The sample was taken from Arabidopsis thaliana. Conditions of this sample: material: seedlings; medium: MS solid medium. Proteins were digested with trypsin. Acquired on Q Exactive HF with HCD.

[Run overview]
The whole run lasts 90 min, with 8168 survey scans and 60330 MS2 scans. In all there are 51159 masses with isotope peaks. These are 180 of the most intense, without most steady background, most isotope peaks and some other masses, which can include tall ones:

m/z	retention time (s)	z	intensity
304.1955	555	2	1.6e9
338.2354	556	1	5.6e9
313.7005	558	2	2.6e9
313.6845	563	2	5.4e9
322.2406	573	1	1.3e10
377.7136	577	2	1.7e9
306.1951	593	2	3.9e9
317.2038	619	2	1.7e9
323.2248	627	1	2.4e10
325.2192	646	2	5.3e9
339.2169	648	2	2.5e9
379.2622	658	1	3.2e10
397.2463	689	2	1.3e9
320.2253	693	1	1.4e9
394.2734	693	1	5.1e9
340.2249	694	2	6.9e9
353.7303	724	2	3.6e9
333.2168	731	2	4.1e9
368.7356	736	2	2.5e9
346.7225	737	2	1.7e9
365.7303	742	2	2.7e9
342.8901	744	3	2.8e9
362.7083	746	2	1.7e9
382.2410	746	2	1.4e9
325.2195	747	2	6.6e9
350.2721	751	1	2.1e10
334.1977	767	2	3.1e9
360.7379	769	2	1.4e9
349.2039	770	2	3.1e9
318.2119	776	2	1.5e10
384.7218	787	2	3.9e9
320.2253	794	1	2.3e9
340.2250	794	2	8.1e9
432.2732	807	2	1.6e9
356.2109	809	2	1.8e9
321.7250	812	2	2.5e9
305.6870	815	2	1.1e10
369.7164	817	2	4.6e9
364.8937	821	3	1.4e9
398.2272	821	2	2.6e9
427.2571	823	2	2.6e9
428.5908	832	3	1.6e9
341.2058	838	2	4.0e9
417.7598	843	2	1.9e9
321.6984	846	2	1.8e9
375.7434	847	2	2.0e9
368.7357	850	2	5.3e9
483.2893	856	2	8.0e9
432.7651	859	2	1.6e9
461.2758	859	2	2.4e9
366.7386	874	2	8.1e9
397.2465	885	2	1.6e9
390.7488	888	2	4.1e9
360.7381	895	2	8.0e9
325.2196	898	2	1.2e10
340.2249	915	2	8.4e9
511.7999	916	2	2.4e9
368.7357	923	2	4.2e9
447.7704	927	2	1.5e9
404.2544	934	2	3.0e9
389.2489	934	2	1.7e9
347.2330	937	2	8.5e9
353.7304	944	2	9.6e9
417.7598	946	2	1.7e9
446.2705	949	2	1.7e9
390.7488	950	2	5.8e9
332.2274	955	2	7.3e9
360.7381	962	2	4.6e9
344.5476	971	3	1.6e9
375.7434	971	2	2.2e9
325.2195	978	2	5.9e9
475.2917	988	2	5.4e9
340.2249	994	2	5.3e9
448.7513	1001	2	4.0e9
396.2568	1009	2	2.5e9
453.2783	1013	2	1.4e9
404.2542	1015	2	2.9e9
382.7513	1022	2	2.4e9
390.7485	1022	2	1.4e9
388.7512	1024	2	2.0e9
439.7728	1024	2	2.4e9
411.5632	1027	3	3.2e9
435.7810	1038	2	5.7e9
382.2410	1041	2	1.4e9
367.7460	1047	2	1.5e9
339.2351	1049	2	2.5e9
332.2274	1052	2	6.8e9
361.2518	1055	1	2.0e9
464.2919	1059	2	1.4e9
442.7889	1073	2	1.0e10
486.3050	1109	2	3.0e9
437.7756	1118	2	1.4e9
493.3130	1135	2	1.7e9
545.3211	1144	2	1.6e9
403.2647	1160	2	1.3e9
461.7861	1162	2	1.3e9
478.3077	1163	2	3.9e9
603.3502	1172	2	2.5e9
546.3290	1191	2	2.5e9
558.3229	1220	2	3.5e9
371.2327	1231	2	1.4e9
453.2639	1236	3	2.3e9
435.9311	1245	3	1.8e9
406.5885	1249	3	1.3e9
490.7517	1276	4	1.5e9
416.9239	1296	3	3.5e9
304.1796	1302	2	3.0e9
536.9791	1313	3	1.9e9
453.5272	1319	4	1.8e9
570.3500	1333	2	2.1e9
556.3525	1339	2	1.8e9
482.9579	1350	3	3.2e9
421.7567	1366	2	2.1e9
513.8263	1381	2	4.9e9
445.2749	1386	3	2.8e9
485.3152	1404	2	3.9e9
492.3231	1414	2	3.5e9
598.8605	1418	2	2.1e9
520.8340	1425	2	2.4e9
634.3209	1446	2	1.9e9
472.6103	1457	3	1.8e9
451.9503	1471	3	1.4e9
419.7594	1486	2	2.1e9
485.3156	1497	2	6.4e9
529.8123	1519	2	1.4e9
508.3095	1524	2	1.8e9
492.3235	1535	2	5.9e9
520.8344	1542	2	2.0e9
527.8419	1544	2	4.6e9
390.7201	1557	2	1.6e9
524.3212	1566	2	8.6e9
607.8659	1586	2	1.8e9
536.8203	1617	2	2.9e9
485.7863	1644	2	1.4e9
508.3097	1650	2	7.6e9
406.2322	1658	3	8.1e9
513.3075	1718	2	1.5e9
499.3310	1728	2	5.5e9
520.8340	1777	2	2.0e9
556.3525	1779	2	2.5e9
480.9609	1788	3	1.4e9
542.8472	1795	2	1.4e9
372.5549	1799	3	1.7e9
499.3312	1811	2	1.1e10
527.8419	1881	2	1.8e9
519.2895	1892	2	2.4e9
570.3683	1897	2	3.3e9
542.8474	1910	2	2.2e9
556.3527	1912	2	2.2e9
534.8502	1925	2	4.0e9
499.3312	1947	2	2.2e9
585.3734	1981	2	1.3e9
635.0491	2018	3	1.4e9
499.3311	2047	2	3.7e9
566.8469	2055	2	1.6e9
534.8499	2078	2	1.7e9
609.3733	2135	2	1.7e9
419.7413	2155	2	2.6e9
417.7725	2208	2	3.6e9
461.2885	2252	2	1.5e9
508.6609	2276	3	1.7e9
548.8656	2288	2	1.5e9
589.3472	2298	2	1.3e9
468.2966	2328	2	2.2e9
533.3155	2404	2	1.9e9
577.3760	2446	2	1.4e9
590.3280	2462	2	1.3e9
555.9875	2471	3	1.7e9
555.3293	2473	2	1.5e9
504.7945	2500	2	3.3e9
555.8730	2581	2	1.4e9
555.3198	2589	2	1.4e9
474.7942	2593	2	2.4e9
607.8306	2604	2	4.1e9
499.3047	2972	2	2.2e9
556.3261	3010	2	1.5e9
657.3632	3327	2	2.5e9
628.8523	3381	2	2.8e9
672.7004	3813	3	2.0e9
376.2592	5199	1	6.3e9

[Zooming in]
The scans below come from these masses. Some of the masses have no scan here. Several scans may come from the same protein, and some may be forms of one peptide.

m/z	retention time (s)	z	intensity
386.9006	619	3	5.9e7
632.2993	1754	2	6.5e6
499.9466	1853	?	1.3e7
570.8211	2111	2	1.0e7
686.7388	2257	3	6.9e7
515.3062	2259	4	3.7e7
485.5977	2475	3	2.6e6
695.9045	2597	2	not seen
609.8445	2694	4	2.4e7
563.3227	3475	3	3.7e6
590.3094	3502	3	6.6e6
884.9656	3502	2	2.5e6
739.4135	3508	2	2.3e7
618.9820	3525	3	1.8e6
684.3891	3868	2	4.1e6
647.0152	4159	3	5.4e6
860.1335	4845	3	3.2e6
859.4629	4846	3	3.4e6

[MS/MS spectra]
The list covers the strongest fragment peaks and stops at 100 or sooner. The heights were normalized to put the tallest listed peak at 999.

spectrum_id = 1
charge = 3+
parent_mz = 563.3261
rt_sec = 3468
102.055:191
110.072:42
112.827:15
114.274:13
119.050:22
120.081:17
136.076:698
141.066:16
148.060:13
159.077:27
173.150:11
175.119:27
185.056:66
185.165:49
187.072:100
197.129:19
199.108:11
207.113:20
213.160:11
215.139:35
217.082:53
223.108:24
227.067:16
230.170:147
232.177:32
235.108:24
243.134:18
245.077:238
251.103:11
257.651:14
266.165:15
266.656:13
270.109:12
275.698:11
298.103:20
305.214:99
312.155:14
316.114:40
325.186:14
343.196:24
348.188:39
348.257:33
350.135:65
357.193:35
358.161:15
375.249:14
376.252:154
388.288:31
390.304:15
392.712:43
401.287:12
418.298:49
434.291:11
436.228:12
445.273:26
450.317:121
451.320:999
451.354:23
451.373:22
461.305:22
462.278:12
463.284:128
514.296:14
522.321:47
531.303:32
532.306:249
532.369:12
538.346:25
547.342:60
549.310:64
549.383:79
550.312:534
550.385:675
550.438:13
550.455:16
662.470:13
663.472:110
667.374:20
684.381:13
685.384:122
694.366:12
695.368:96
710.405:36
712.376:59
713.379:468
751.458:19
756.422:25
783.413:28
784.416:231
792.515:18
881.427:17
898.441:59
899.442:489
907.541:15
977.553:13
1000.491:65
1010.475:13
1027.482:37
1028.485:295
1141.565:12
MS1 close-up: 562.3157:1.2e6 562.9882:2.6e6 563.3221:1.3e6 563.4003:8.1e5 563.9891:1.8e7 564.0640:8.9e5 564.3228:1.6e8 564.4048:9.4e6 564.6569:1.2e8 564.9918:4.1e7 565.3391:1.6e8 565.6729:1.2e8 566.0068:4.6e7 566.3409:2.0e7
Assignments: Imm-E at 102.06, Imm-H at 110.07, Imm-Y at 136.08, y1 at 175.12, whole tag at 305.21, a1 at 390.30, y3 at 401.29, b1 at 418.30, y4 at 538.35, b2 at 547.34, b3 at 710.41, y6 at 751.46, y8 at 977.55
Candidates, best first:
- (tmtpro)-IEYPENVHLIR selected as M+1 (25%)

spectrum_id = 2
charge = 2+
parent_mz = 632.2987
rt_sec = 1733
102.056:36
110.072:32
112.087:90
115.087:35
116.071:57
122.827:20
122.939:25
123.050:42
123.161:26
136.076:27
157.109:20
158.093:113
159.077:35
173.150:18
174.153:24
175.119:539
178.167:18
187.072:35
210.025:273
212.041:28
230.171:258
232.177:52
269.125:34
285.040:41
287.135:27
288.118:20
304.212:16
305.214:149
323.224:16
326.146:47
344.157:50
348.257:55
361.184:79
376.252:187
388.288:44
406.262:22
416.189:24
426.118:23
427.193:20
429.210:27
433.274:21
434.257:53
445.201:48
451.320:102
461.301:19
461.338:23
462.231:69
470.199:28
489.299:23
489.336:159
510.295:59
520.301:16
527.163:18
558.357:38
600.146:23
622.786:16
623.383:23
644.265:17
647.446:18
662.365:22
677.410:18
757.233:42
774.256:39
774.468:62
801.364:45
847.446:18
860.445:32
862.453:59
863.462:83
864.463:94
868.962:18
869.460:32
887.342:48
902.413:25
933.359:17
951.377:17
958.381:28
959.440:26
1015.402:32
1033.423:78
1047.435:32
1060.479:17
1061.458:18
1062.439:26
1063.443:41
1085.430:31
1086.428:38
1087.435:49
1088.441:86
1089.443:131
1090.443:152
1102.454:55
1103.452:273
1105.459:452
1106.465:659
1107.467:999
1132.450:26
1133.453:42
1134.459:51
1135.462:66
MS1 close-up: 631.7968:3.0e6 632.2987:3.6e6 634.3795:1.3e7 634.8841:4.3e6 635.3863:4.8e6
Assignments: -
Candidates, best first: no peptide assigned

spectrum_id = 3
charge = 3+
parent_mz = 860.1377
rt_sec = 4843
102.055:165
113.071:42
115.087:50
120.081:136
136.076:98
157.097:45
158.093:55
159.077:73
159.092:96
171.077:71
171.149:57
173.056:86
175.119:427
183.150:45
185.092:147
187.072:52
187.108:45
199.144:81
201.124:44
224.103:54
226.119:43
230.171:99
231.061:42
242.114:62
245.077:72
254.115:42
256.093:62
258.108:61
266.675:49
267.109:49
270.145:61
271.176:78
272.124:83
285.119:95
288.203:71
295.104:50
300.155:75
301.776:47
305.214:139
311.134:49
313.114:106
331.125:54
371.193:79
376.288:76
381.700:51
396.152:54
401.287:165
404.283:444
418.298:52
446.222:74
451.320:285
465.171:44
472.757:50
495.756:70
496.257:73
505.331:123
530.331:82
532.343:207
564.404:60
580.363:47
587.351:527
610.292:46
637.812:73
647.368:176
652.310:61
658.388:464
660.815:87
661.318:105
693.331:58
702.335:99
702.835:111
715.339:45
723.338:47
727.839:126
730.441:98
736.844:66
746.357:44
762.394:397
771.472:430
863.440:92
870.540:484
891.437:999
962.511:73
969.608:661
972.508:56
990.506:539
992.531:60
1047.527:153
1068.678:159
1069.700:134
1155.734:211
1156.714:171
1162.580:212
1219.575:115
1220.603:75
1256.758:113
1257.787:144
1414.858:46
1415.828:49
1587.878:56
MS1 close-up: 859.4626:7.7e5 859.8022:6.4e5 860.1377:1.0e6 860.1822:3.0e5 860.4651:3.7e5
Assignments: Imm-E at 102.06, VG internal at 157.10, y1-NH3 at 158.09, GT internal at 159.08, VV-CO internal at 171.15, GD internal at 173.06, y1 at 175.12, GE internal at 187.07, SV internal at 187.11, VV internal at 199.14, DD internal at 231.06, DE internal at 245.08, AGE internal at 258.11, y2-NH3 at 271.18, VGD internal at 272.12, y2 at 288.20, GEL internal at 300.16, whole tag at 305.21, GDGT internal at 331.13, LAGE internal at 371.19, a1 at 376.29, y3 at 401.29, b1 at 404.28, y4 at 530.33, b2 at 532.34, y5 at 587.35, b3 at 647.37, y6 at 658.39, b4 at 762.39, y7 at 771.47, a5 at 863.44, y8 at 870.54, b5 at 891.44, a6 at 962.51, y9 at 969.61, b6 at 990.51, b7 at 1047.53, y10 at 1068.68, b9 at 1219.58, y12 at 1256.76
Candidates, best first:
- (tmtpro)-VQDDEVGDGTTSVVVLAGELLR selected as M+2 (99%)

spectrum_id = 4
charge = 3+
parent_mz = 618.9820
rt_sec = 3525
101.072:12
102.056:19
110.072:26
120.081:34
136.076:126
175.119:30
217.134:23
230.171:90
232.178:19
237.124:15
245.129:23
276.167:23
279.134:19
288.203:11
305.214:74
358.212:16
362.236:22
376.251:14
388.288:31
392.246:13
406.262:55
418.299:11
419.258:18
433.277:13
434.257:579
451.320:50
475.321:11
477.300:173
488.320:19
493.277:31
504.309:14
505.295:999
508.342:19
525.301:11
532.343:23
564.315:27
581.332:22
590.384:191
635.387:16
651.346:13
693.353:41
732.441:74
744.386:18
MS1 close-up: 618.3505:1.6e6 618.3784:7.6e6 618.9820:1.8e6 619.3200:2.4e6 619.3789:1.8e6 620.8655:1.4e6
Assignments: Imm-E at 102.06, Imm-F at 120.08, y1 at 175.12, y2 at 276.17, whole tag at 305.21, y3-NH3 at 358.21, b1 at 362.24, y4 at 488.32, b2 at 493.28, b3 at 564.32, y5 at 635.39, b4 at 651.35, y6 at 732.44
Candidates, best first:
- (tmtpro)-GMASGGGDGEPFLVTR (90%)

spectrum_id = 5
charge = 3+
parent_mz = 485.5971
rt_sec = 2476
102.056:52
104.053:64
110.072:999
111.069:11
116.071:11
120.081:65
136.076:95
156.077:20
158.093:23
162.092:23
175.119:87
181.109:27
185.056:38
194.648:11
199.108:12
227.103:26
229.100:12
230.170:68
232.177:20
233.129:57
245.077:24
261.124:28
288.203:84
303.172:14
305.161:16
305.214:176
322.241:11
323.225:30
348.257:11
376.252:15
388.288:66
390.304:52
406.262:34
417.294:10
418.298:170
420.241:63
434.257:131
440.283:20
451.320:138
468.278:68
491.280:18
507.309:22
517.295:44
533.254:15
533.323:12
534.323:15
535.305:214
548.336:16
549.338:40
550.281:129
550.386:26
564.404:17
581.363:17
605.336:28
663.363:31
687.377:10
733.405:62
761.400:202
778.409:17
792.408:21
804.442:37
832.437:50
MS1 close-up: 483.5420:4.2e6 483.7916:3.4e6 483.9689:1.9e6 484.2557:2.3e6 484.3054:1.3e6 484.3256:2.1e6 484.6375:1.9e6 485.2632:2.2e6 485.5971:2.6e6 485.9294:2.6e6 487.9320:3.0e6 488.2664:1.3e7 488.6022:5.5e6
Assignments: Imm-H at 110.07, Imm-Y at 136.08, y1-NH3 at 158.09, y1 at 175.12, y2 at 288.20, b2++ at 303.17, whole tag at 305.21, a1 at 440.28, b1 at 468.28, b2 at 605.34, y6 at 687.38, y7-H2O at 832.44
Candidates, best first:
- (tmtpro)-YHYNVADIR (45%)
- (tmtpro)-YHYNVADLR (45%)

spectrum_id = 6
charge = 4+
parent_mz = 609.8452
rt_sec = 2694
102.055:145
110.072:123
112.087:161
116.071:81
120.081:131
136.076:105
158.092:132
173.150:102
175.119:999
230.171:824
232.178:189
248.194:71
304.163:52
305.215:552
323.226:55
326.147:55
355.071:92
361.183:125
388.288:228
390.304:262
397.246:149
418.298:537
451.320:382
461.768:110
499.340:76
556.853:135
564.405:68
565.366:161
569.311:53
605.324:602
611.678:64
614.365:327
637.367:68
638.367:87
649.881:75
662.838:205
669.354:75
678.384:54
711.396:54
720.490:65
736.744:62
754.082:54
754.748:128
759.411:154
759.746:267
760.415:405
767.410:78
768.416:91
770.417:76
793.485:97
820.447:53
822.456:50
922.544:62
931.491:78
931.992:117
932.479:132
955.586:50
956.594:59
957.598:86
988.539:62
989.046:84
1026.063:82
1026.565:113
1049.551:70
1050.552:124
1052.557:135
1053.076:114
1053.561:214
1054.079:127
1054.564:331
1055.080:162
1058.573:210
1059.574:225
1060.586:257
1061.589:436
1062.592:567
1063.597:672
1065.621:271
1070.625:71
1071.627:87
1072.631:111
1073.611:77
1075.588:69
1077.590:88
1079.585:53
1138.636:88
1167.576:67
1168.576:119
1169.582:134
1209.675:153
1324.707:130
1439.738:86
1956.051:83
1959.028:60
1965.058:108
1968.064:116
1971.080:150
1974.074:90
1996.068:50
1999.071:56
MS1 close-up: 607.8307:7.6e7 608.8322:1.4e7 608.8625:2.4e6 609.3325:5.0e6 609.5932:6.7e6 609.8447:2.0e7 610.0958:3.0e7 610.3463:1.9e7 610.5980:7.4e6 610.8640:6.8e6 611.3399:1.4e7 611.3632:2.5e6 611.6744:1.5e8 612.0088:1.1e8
Assignments: Imm-E at 102.06, Imm-R-NH3 at 112.09, Imm-F at 120.08, y1-NH3 at 158.09, y1 at 175.12, y2 at 304.16, whole tag at 305.22, y3 at 361.18, a1 at 390.30, y4++ at 397.25, b1 at 418.30, y5++ at 461.77, b3++ at 499.34, b4++ at 556.85, b2 at 565.37, y8++ at 605.32, b5++ at 614.37, b6++ at 649.88, y9++ at 662.84, b12+++ at 754.75, y4 at 793.49
Candidates, best first:
- (tmtpro)-IFK(tmtpro)DDASEEK(tmtpro)GER (99%)

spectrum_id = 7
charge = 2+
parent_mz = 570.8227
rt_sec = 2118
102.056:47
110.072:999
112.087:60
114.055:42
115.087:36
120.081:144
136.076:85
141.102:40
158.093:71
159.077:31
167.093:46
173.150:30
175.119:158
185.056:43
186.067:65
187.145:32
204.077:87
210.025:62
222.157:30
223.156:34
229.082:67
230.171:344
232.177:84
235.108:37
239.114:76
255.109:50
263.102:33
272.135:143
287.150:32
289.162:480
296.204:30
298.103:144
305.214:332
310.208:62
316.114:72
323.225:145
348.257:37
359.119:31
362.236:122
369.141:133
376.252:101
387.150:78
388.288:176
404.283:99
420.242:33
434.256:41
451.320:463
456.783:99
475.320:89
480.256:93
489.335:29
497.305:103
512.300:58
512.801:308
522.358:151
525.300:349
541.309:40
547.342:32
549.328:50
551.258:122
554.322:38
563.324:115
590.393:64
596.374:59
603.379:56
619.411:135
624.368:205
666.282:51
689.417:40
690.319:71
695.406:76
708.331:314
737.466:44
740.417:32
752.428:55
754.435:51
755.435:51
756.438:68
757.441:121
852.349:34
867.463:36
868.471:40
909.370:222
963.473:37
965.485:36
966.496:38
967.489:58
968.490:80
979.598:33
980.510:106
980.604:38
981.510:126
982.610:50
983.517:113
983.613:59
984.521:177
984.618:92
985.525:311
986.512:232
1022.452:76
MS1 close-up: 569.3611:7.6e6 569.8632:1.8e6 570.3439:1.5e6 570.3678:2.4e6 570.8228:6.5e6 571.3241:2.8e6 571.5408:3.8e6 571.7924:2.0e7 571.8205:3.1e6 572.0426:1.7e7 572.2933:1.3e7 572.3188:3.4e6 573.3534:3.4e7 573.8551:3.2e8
Assignments: Imm-R-NH3 at 112.09, b1 at 114.06, Imm-F at 120.08, b2 at 229.08, b3-H2O at 298.10, whole tag at 305.21, b3 at 316.11, b4-H2O at 369.14, b4 at 387.15, y1 at 451.32, y5++ at 456.78, y2-NH3 at 590.39, b6 at 690.32, y3-NH3 at 737.47
Candidates, best first:
- (ac)-ADSAFRK(tmtpro) (90%)

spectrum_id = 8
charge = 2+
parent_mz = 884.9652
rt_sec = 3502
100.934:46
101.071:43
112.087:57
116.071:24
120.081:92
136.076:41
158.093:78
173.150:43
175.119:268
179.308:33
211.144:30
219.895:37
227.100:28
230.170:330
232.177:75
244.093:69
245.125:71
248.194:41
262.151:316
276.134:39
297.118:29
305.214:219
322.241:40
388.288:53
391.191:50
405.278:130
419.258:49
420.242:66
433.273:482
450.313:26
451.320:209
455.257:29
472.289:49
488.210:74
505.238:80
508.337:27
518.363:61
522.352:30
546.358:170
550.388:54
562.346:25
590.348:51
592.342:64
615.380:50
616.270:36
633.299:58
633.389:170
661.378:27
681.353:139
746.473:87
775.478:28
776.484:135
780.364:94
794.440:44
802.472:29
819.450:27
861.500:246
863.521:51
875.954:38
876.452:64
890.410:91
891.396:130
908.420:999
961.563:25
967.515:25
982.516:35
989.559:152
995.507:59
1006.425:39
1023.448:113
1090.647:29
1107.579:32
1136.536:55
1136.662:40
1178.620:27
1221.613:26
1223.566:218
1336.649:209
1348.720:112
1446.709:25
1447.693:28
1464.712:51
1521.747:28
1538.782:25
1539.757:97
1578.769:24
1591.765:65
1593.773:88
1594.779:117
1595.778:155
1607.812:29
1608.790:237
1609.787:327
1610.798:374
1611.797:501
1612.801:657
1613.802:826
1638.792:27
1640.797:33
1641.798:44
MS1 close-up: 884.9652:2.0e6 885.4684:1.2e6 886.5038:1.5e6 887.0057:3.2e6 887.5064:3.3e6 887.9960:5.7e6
Assignments: Imm-Q at 101.07, Imm-R-NH3 at 112.09, Imm-F at 120.08, y1-NH3 at 158.09, y1 at 175.12, DQ internal at 244.09, y2-NH3 at 245.13, y2 at 262.15, QF internal at 276.13, whole tag at 305.21, y3 at 391.19, a1 at 405.28, b1 at 433.27, y4-NH3 at 488.21, y4 at 505.24, a2 at 518.36, b2 at 546.36, b3-H2O at 615.38, y5-NH3 at 616.27, y5 at 633.30, b3 at 633.39, b4 at 746.47, y6 at 780.36, b5 at 861.50, p-H2O++ at 875.95, p-NH3++ at 876.45, y7-H2O at 890.41, y7-NH3 at 891.40, y7 at 908.42, a6 at 961.56, b6 at 989.56, y8-NH3 at 1006.43, y8 at 1023.45, y9 at 1136.54, y10 at 1223.57, y11 at 1336.65
Candidates, best first:
- (tmtpro)-QLSLDQFQNESR (99%)

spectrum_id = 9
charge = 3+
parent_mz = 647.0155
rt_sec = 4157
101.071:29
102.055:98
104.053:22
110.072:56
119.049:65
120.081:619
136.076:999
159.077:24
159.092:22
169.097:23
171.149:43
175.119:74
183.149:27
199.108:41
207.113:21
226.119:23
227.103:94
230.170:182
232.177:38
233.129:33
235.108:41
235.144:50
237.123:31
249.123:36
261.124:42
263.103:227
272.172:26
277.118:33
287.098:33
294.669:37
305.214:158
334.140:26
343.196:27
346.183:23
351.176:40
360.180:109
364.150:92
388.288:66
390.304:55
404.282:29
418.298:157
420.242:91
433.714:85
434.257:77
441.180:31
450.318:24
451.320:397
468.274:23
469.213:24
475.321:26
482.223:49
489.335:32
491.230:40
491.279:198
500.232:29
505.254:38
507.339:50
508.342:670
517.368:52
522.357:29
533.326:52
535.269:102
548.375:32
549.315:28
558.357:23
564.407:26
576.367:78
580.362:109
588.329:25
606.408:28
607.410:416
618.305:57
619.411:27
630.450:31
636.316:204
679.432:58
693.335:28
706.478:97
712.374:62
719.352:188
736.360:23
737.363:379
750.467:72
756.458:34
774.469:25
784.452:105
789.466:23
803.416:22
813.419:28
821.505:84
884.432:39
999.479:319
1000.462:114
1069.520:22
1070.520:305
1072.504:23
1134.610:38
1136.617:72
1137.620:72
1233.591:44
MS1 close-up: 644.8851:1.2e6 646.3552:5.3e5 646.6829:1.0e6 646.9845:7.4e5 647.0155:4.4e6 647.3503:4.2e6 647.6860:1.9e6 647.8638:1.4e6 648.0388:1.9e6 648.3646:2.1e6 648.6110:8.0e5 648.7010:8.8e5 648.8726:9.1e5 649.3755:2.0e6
Assignments: Imm-F at 120.08, Imm-Y at 136.08, AY-CO internal at 207.11, AY internal at 235.11, TF internal at 249.12, FD internal at 263.10, whole tag at 305.21, FDA internal at 334.14, TFD internal at 364.15, b1 at 420.24, y1 at 451.32, y2 at 508.34, b2 at 535.27, y3 at 607.41, b3-H2O at 618.31, b3 at 636.32, y4 at 706.48, b4-H2O at 719.35, b4 at 737.36, b5 at 884.43
Candidates, best first:
- (tmtpro)-DDTTFDAYVVGK(tmtpro) (99%)

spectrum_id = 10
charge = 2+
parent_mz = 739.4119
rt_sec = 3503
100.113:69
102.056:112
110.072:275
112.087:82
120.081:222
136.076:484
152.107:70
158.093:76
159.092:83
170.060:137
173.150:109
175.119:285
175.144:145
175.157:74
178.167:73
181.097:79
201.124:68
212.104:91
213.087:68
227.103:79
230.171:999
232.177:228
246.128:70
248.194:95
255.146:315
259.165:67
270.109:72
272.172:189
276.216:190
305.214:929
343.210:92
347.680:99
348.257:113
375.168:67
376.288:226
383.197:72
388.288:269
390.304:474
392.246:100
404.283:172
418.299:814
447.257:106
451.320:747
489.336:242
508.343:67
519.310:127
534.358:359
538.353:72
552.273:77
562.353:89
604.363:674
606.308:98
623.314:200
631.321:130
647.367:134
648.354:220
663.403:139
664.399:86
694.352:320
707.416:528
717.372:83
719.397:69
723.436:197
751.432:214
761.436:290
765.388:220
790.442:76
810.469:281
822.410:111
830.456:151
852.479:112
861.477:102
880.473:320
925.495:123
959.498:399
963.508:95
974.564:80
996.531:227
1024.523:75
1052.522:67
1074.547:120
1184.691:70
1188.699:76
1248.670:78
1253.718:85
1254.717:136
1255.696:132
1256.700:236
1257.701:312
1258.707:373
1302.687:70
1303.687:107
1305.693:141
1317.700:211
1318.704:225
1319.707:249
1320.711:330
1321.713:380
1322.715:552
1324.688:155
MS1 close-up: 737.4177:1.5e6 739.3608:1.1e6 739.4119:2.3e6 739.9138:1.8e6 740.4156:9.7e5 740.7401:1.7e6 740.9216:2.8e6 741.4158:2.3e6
Assignments: Imm-E at 102.06, Imm-R-NH3 at 112.09, y1-NH3 at 158.09, y1 at 175.12, y2-NH3 at 255.15, y2 at 272.17, whole tag at 305.21, y3 at 343.21, a1 at 376.29, b1 at 404.28, b2 at 519.31, b3 at 648.35, y6 at 717.37, b4 at 761.44, y7 at 830.46, y8 at 959.50, b9 at 1303.69
Candidates, best first:
- (tmtpro)-VDEIITC(cam)APR (90%)

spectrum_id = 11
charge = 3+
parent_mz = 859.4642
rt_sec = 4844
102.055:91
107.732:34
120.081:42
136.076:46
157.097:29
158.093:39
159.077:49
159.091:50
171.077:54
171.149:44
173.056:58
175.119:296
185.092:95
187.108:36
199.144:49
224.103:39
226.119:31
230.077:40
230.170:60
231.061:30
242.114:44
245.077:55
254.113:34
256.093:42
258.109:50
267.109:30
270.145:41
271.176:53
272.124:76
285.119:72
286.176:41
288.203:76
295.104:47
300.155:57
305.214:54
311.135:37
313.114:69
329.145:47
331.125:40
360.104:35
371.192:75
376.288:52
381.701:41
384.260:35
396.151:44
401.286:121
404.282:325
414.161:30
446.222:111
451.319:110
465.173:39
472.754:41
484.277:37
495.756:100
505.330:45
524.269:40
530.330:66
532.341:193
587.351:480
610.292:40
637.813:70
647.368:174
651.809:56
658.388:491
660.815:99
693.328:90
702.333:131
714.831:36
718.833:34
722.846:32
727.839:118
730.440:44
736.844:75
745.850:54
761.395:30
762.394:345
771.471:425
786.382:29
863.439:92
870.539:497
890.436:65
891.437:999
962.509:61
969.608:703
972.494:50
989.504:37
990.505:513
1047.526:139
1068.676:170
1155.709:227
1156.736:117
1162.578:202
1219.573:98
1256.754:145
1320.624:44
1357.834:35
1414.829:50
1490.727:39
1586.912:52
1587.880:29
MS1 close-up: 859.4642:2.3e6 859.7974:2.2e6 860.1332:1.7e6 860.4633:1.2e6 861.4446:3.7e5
Assignments: Imm-E at 102.06, VG internal at 157.10, y1-NH3 at 158.09, GT internal at 159.08, VV-CO internal at 171.15, GD internal at 173.06, y1 at 175.12, SV internal at 187.11, VV internal at 199.14, GDG internal at 230.08, DD internal at 231.06, DE internal at 245.08, AGE internal at 258.11, y2-NH3 at 271.18, VGD internal at 272.12, SVV internal at 286.18, y2 at 288.20, GEL internal at 300.16, whole tag at 305.21, VGDG internal at 329.15, GDGT internal at 331.13, DDE internal at 360.10, LAGE internal at 371.19, a1 at 376.29, y3-NH3 at 384.26, y3 at 401.29, b1 at 404.28, y4 at 530.33, b2 at 532.34, y5 at 587.35, b3 at 647.37, y6 at 658.39, b4 at 762.39, y7 at 771.47, a5 at 863.44, y8 at 870.54, b5 at 891.44, a6 at 962.51, y9 at 969.61, b6-H2O at 972.49, b6 at 990.51, b7 at 1047.53, y10 at 1068.68, y11 at 1155.71, b9 at 1219.57, y12 at 1256.75, b10 at 1320.62, y14 at 1414.83
Candidates, best first:
- (tmtpro)-VQDDEVGDGTTSVVVLAGELLR (99%)

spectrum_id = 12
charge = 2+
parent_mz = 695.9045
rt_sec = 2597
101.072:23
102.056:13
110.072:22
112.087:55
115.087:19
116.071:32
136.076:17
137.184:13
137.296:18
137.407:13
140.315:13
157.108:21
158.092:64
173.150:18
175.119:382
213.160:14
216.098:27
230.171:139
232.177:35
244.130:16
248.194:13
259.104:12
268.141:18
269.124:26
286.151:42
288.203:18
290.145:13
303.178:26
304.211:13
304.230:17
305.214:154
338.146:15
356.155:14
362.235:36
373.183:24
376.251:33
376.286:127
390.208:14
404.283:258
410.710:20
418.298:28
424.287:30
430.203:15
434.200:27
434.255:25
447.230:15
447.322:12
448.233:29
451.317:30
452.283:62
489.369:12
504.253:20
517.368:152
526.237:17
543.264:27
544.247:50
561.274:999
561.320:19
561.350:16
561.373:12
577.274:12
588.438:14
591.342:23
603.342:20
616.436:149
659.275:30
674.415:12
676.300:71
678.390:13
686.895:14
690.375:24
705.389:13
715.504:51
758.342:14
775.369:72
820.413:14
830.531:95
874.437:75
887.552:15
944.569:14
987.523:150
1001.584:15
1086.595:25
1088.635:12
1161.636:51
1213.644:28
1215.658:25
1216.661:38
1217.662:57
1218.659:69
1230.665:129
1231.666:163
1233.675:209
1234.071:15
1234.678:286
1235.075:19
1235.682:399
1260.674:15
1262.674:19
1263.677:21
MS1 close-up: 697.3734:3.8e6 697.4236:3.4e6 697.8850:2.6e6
Assignments: Imm-Q at 101.07, Imm-R-NH3 at 112.09, y1-H2O at 157.11, y1-NH3 at 158.09, y1 at 175.12, LV internal at 213.16, SQ internal at 216.10, GGGS internal at 259.10, y2-NH3 at 286.15, y2 at 303.18, whole tag at 305.21, y3-NH3 at 373.18, a1 at 376.29, y3 at 390.21, b1 at 404.28, y4-NH3 at 430.20, y4 at 447.23, a2 at 489.37, y5 at 504.25, b2 at 517.37, y6-H2O at 543.26, y6-NH3 at 544.25, y6 at 561.27, a3 at 588.44, b3 at 616.44, y7-NH3 at 659.28, y7 at 676.30, p-H2O++ at 686.90, b4 at 715.50, y8-NH3 at 758.34, y8 at 775.37, b5 at 830.53, y9 at 874.44, b6 at 887.55, b7 at 944.57, y10 at 987.52, b9 at 1088.64
Candidates, best first:
- (tmtpro)-VLVVDGGGSQR (99%)

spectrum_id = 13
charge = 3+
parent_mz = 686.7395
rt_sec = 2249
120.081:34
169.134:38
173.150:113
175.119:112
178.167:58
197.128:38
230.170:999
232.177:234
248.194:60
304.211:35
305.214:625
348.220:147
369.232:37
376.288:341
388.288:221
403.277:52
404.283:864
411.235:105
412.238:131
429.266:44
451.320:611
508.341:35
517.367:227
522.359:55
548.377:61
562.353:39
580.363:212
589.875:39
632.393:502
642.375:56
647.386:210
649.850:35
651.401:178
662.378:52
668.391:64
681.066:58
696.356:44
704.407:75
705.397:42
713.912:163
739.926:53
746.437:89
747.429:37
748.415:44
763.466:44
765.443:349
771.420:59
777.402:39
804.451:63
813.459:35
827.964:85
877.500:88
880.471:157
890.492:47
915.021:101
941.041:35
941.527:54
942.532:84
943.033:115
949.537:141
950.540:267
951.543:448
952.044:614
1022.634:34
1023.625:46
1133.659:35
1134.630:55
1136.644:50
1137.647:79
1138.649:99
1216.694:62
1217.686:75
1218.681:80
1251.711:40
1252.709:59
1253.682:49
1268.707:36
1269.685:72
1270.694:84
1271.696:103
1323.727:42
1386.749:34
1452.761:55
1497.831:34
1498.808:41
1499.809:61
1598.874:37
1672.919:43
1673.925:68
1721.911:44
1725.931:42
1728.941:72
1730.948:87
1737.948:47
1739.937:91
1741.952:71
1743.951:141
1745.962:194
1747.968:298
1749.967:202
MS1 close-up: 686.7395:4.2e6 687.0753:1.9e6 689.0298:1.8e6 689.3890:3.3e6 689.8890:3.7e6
Assignments: whole tag at 305.21, a1 at 376.29, b1 at 404.28, y1 at 451.32, b2 at 517.37, y2-H2O at 562.35, y2 at 580.36, b5++ at 589.88, b3 at 632.39, b6++ at 647.39, y3 at 651.40, DNK(tmtpro) internal at 662.38, p-NH3+++ at 681.07, b7++ at 704.41, y7-NH3++ at 705.40, y7++ at 713.91, b8++ at 739.93, b4 at 746.44, y4-H2O at 747.43, y4-NH3 at 748.42, y4 at 765.44, y8++ at 771.42, DNK(tmtpro)D internal at 777.40, b9++ at 804.45, y9++ at 827.96, y5 at 880.47
Candidates, best first:
- (tmtpro)-VIDNK(tmtpro)DNAEK(tmtpro) (99%)

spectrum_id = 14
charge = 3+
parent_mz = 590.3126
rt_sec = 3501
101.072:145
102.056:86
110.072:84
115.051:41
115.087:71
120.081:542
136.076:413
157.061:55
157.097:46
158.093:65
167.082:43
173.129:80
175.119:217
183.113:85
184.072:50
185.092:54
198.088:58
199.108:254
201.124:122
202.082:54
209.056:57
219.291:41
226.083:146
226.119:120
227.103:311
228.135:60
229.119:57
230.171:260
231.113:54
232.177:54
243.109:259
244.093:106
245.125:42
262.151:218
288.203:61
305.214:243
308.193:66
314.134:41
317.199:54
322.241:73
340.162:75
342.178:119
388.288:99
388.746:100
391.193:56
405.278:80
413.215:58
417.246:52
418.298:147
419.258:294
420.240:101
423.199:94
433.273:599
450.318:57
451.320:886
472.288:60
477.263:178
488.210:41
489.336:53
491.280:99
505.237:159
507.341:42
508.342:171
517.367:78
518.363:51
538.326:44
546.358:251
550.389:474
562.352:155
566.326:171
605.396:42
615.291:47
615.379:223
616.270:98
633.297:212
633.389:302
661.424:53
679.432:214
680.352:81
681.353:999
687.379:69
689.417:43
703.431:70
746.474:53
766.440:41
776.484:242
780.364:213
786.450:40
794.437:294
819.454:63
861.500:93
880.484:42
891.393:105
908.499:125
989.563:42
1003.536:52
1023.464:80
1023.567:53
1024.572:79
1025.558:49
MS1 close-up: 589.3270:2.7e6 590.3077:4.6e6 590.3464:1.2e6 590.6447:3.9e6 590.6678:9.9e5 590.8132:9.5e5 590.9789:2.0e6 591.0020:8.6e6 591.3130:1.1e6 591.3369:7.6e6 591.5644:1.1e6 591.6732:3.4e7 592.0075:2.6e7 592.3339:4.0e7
The same neutral mass as scan 8, in a different charge state and at about the same time. The peaks in common include scan 8's b5, b6, y1, y2, y3, y4, y5 and y6.
Assignments: Imm-Q at 101.07, Imm-E at 102.06, Imm-F at 120.08, y1-NH3 at 158.09, y1 at 175.12, y2-NH3 at 245.13, y2 at 262.15, whole tag at 305.21, y3 at 391.19, a1 at 405.28, b1 at 433.27, y4-NH3 at 488.21, y4 at 505.24, a2 at 518.36, b2 at 546.36, a3 at 605.40, y5-H2O at 615.29, b3-H2O at 615.38, y5-NH3 at 616.27, y5 at 633.30, b3 at 633.39, b4 at 746.47, y6 at 780.36, b5 at 861.50, y7-NH3 at 891.39, b6 at 989.56
Candidates, best first:
- (tmtpro)-QLSLDQFQNESR (99%)

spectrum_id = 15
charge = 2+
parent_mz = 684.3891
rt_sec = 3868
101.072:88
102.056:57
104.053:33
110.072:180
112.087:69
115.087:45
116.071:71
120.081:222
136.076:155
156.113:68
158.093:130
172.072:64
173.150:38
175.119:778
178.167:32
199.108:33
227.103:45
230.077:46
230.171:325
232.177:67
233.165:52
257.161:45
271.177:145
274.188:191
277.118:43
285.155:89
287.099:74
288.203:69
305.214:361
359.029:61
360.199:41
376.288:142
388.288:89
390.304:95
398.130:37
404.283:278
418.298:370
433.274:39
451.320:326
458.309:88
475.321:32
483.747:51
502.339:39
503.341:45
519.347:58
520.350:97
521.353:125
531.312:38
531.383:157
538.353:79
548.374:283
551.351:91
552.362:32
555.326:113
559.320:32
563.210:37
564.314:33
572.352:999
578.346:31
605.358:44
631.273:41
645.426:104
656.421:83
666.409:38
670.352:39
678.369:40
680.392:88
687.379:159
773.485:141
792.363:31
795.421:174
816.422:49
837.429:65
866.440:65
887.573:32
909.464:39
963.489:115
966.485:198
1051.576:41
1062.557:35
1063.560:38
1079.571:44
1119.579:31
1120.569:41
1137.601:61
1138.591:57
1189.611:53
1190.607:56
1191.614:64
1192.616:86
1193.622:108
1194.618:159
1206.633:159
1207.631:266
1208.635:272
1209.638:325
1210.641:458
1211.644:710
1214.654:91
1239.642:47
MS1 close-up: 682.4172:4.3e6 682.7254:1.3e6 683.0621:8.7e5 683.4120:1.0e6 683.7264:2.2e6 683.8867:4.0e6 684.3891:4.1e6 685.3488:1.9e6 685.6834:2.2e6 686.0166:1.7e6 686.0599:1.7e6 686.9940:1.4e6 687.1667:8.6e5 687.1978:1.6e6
Assignments: Imm-E at 102.06, Imm-R-NH3 at 112.09, Imm-F at 120.08, y1-NH3 at 158.09, y1 at 175.12, y2-NH3 at 271.18, NGL internal at 285.16, DNG internal at 287.10, y2 at 288.20, whole tag at 305.21, a1 at 376.29, b1 at 404.28, y4 at 458.31, b2 at 551.35, y5-NH3 at 555.33, y5 at 572.35, y6-NH3 at 670.35, b3 at 680.39, y6 at 687.38, b4 at 795.42, y7 at 816.42, b5 at 909.46, y8 at 963.49, b6 at 966.49, a7 at 1051.58, b7 at 1079.57
Candidates, best first:
- (tmtpro)-VFEDNGLIR selected as M+1 (99%)

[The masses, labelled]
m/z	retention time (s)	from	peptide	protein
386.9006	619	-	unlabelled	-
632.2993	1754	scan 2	unlabelled	-
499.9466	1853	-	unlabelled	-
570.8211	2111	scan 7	(ac)-ADSAFRK(tmtpro)	Alpha/beta-Hydrolases superfamily protein (A0A1P8AZN3)
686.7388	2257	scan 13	(tmtpro)-VIDNK(tmtpro)DNAEK(tmtpro)	CCT2
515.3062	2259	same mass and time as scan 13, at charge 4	(tmtpro)-VIDNK(tmtpro)DNAEK(tmtpro)	CCT2
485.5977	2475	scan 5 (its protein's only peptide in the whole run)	(tmtpro)-YHYNVADIR (I or L uncertain)	non-specific serine/threonine protein kinase (A0A7G2EPX0) (rests on one peptide)
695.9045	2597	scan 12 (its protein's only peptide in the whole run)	(tmtpro)-VLVVDGGGSQR	At5g16450 (rests on one peptide)
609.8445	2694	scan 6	(tmtpro)-IFK(tmtpro)DDASEEK(tmtpro)GER	CCT2
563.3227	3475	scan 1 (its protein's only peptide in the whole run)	(tmtpro)-IEYPENVHLIR selected as M+1 (only a guess)	BSL1, if the peptide is right (rests on one peptide)
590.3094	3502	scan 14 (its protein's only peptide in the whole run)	(tmtpro)-QLSLDQFQNESR	BSL1 (rests on one peptide)
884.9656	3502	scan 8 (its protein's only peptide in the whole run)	(tmtpro)-QLSLDQFQNESR	BSL1 (rests on one peptide)
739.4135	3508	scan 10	(tmtpro)-VDEIITC(cam)APR	CCT2
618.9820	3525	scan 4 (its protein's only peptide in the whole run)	(tmtpro)-GMASGGGDGEPFLVTR	tRNA pseudouridine(55) synthase (Q9LY83) (rests on one peptide)
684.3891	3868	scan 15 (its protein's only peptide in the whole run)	(tmtpro)-VFEDNGLIR selected as M+1	At5g16450 (or a close relative) (rests on one peptide)
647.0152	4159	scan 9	(tmtpro)-DDTTFDAYVVGK(tmtpro)	Alpha/beta-Hydrolases superfamily protein (A0A1P8AZN3)
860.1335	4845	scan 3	(tmtpro)-VQDDEVGDGTTSVVVLAGELLR selected as M+2	CCT2
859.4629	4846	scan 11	(tmtpro)-VQDDEVGDGTTSVVVLAGELLR	CCT2

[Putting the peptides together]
- Scans 3, 6, 10, 11 and 13: 4 peptides of T-complex protein 1 subunit beta (CCT2, Q940P8). These scans cover residues 6-18, 85-106, 140-149 and 512-521 of its 527 residues.
- Scans 7 and 9: 2 peptides of Alpha/beta-Hydrolases superfamily protein (At2g32520, A0A1P8AZN3). These scans cover residues 80-86 and 92-103 of its 317 residues.
- Scans 12 and 15: 2 peptides of Putative 4-hydroxy-4-methyl-2-oxoglutarate aldolase 2 (At5g16450, Q9FFE0). These scans cover residues 47-55 and 66-76 of its 166 residues. 1 of the peptides could also come from a close relative.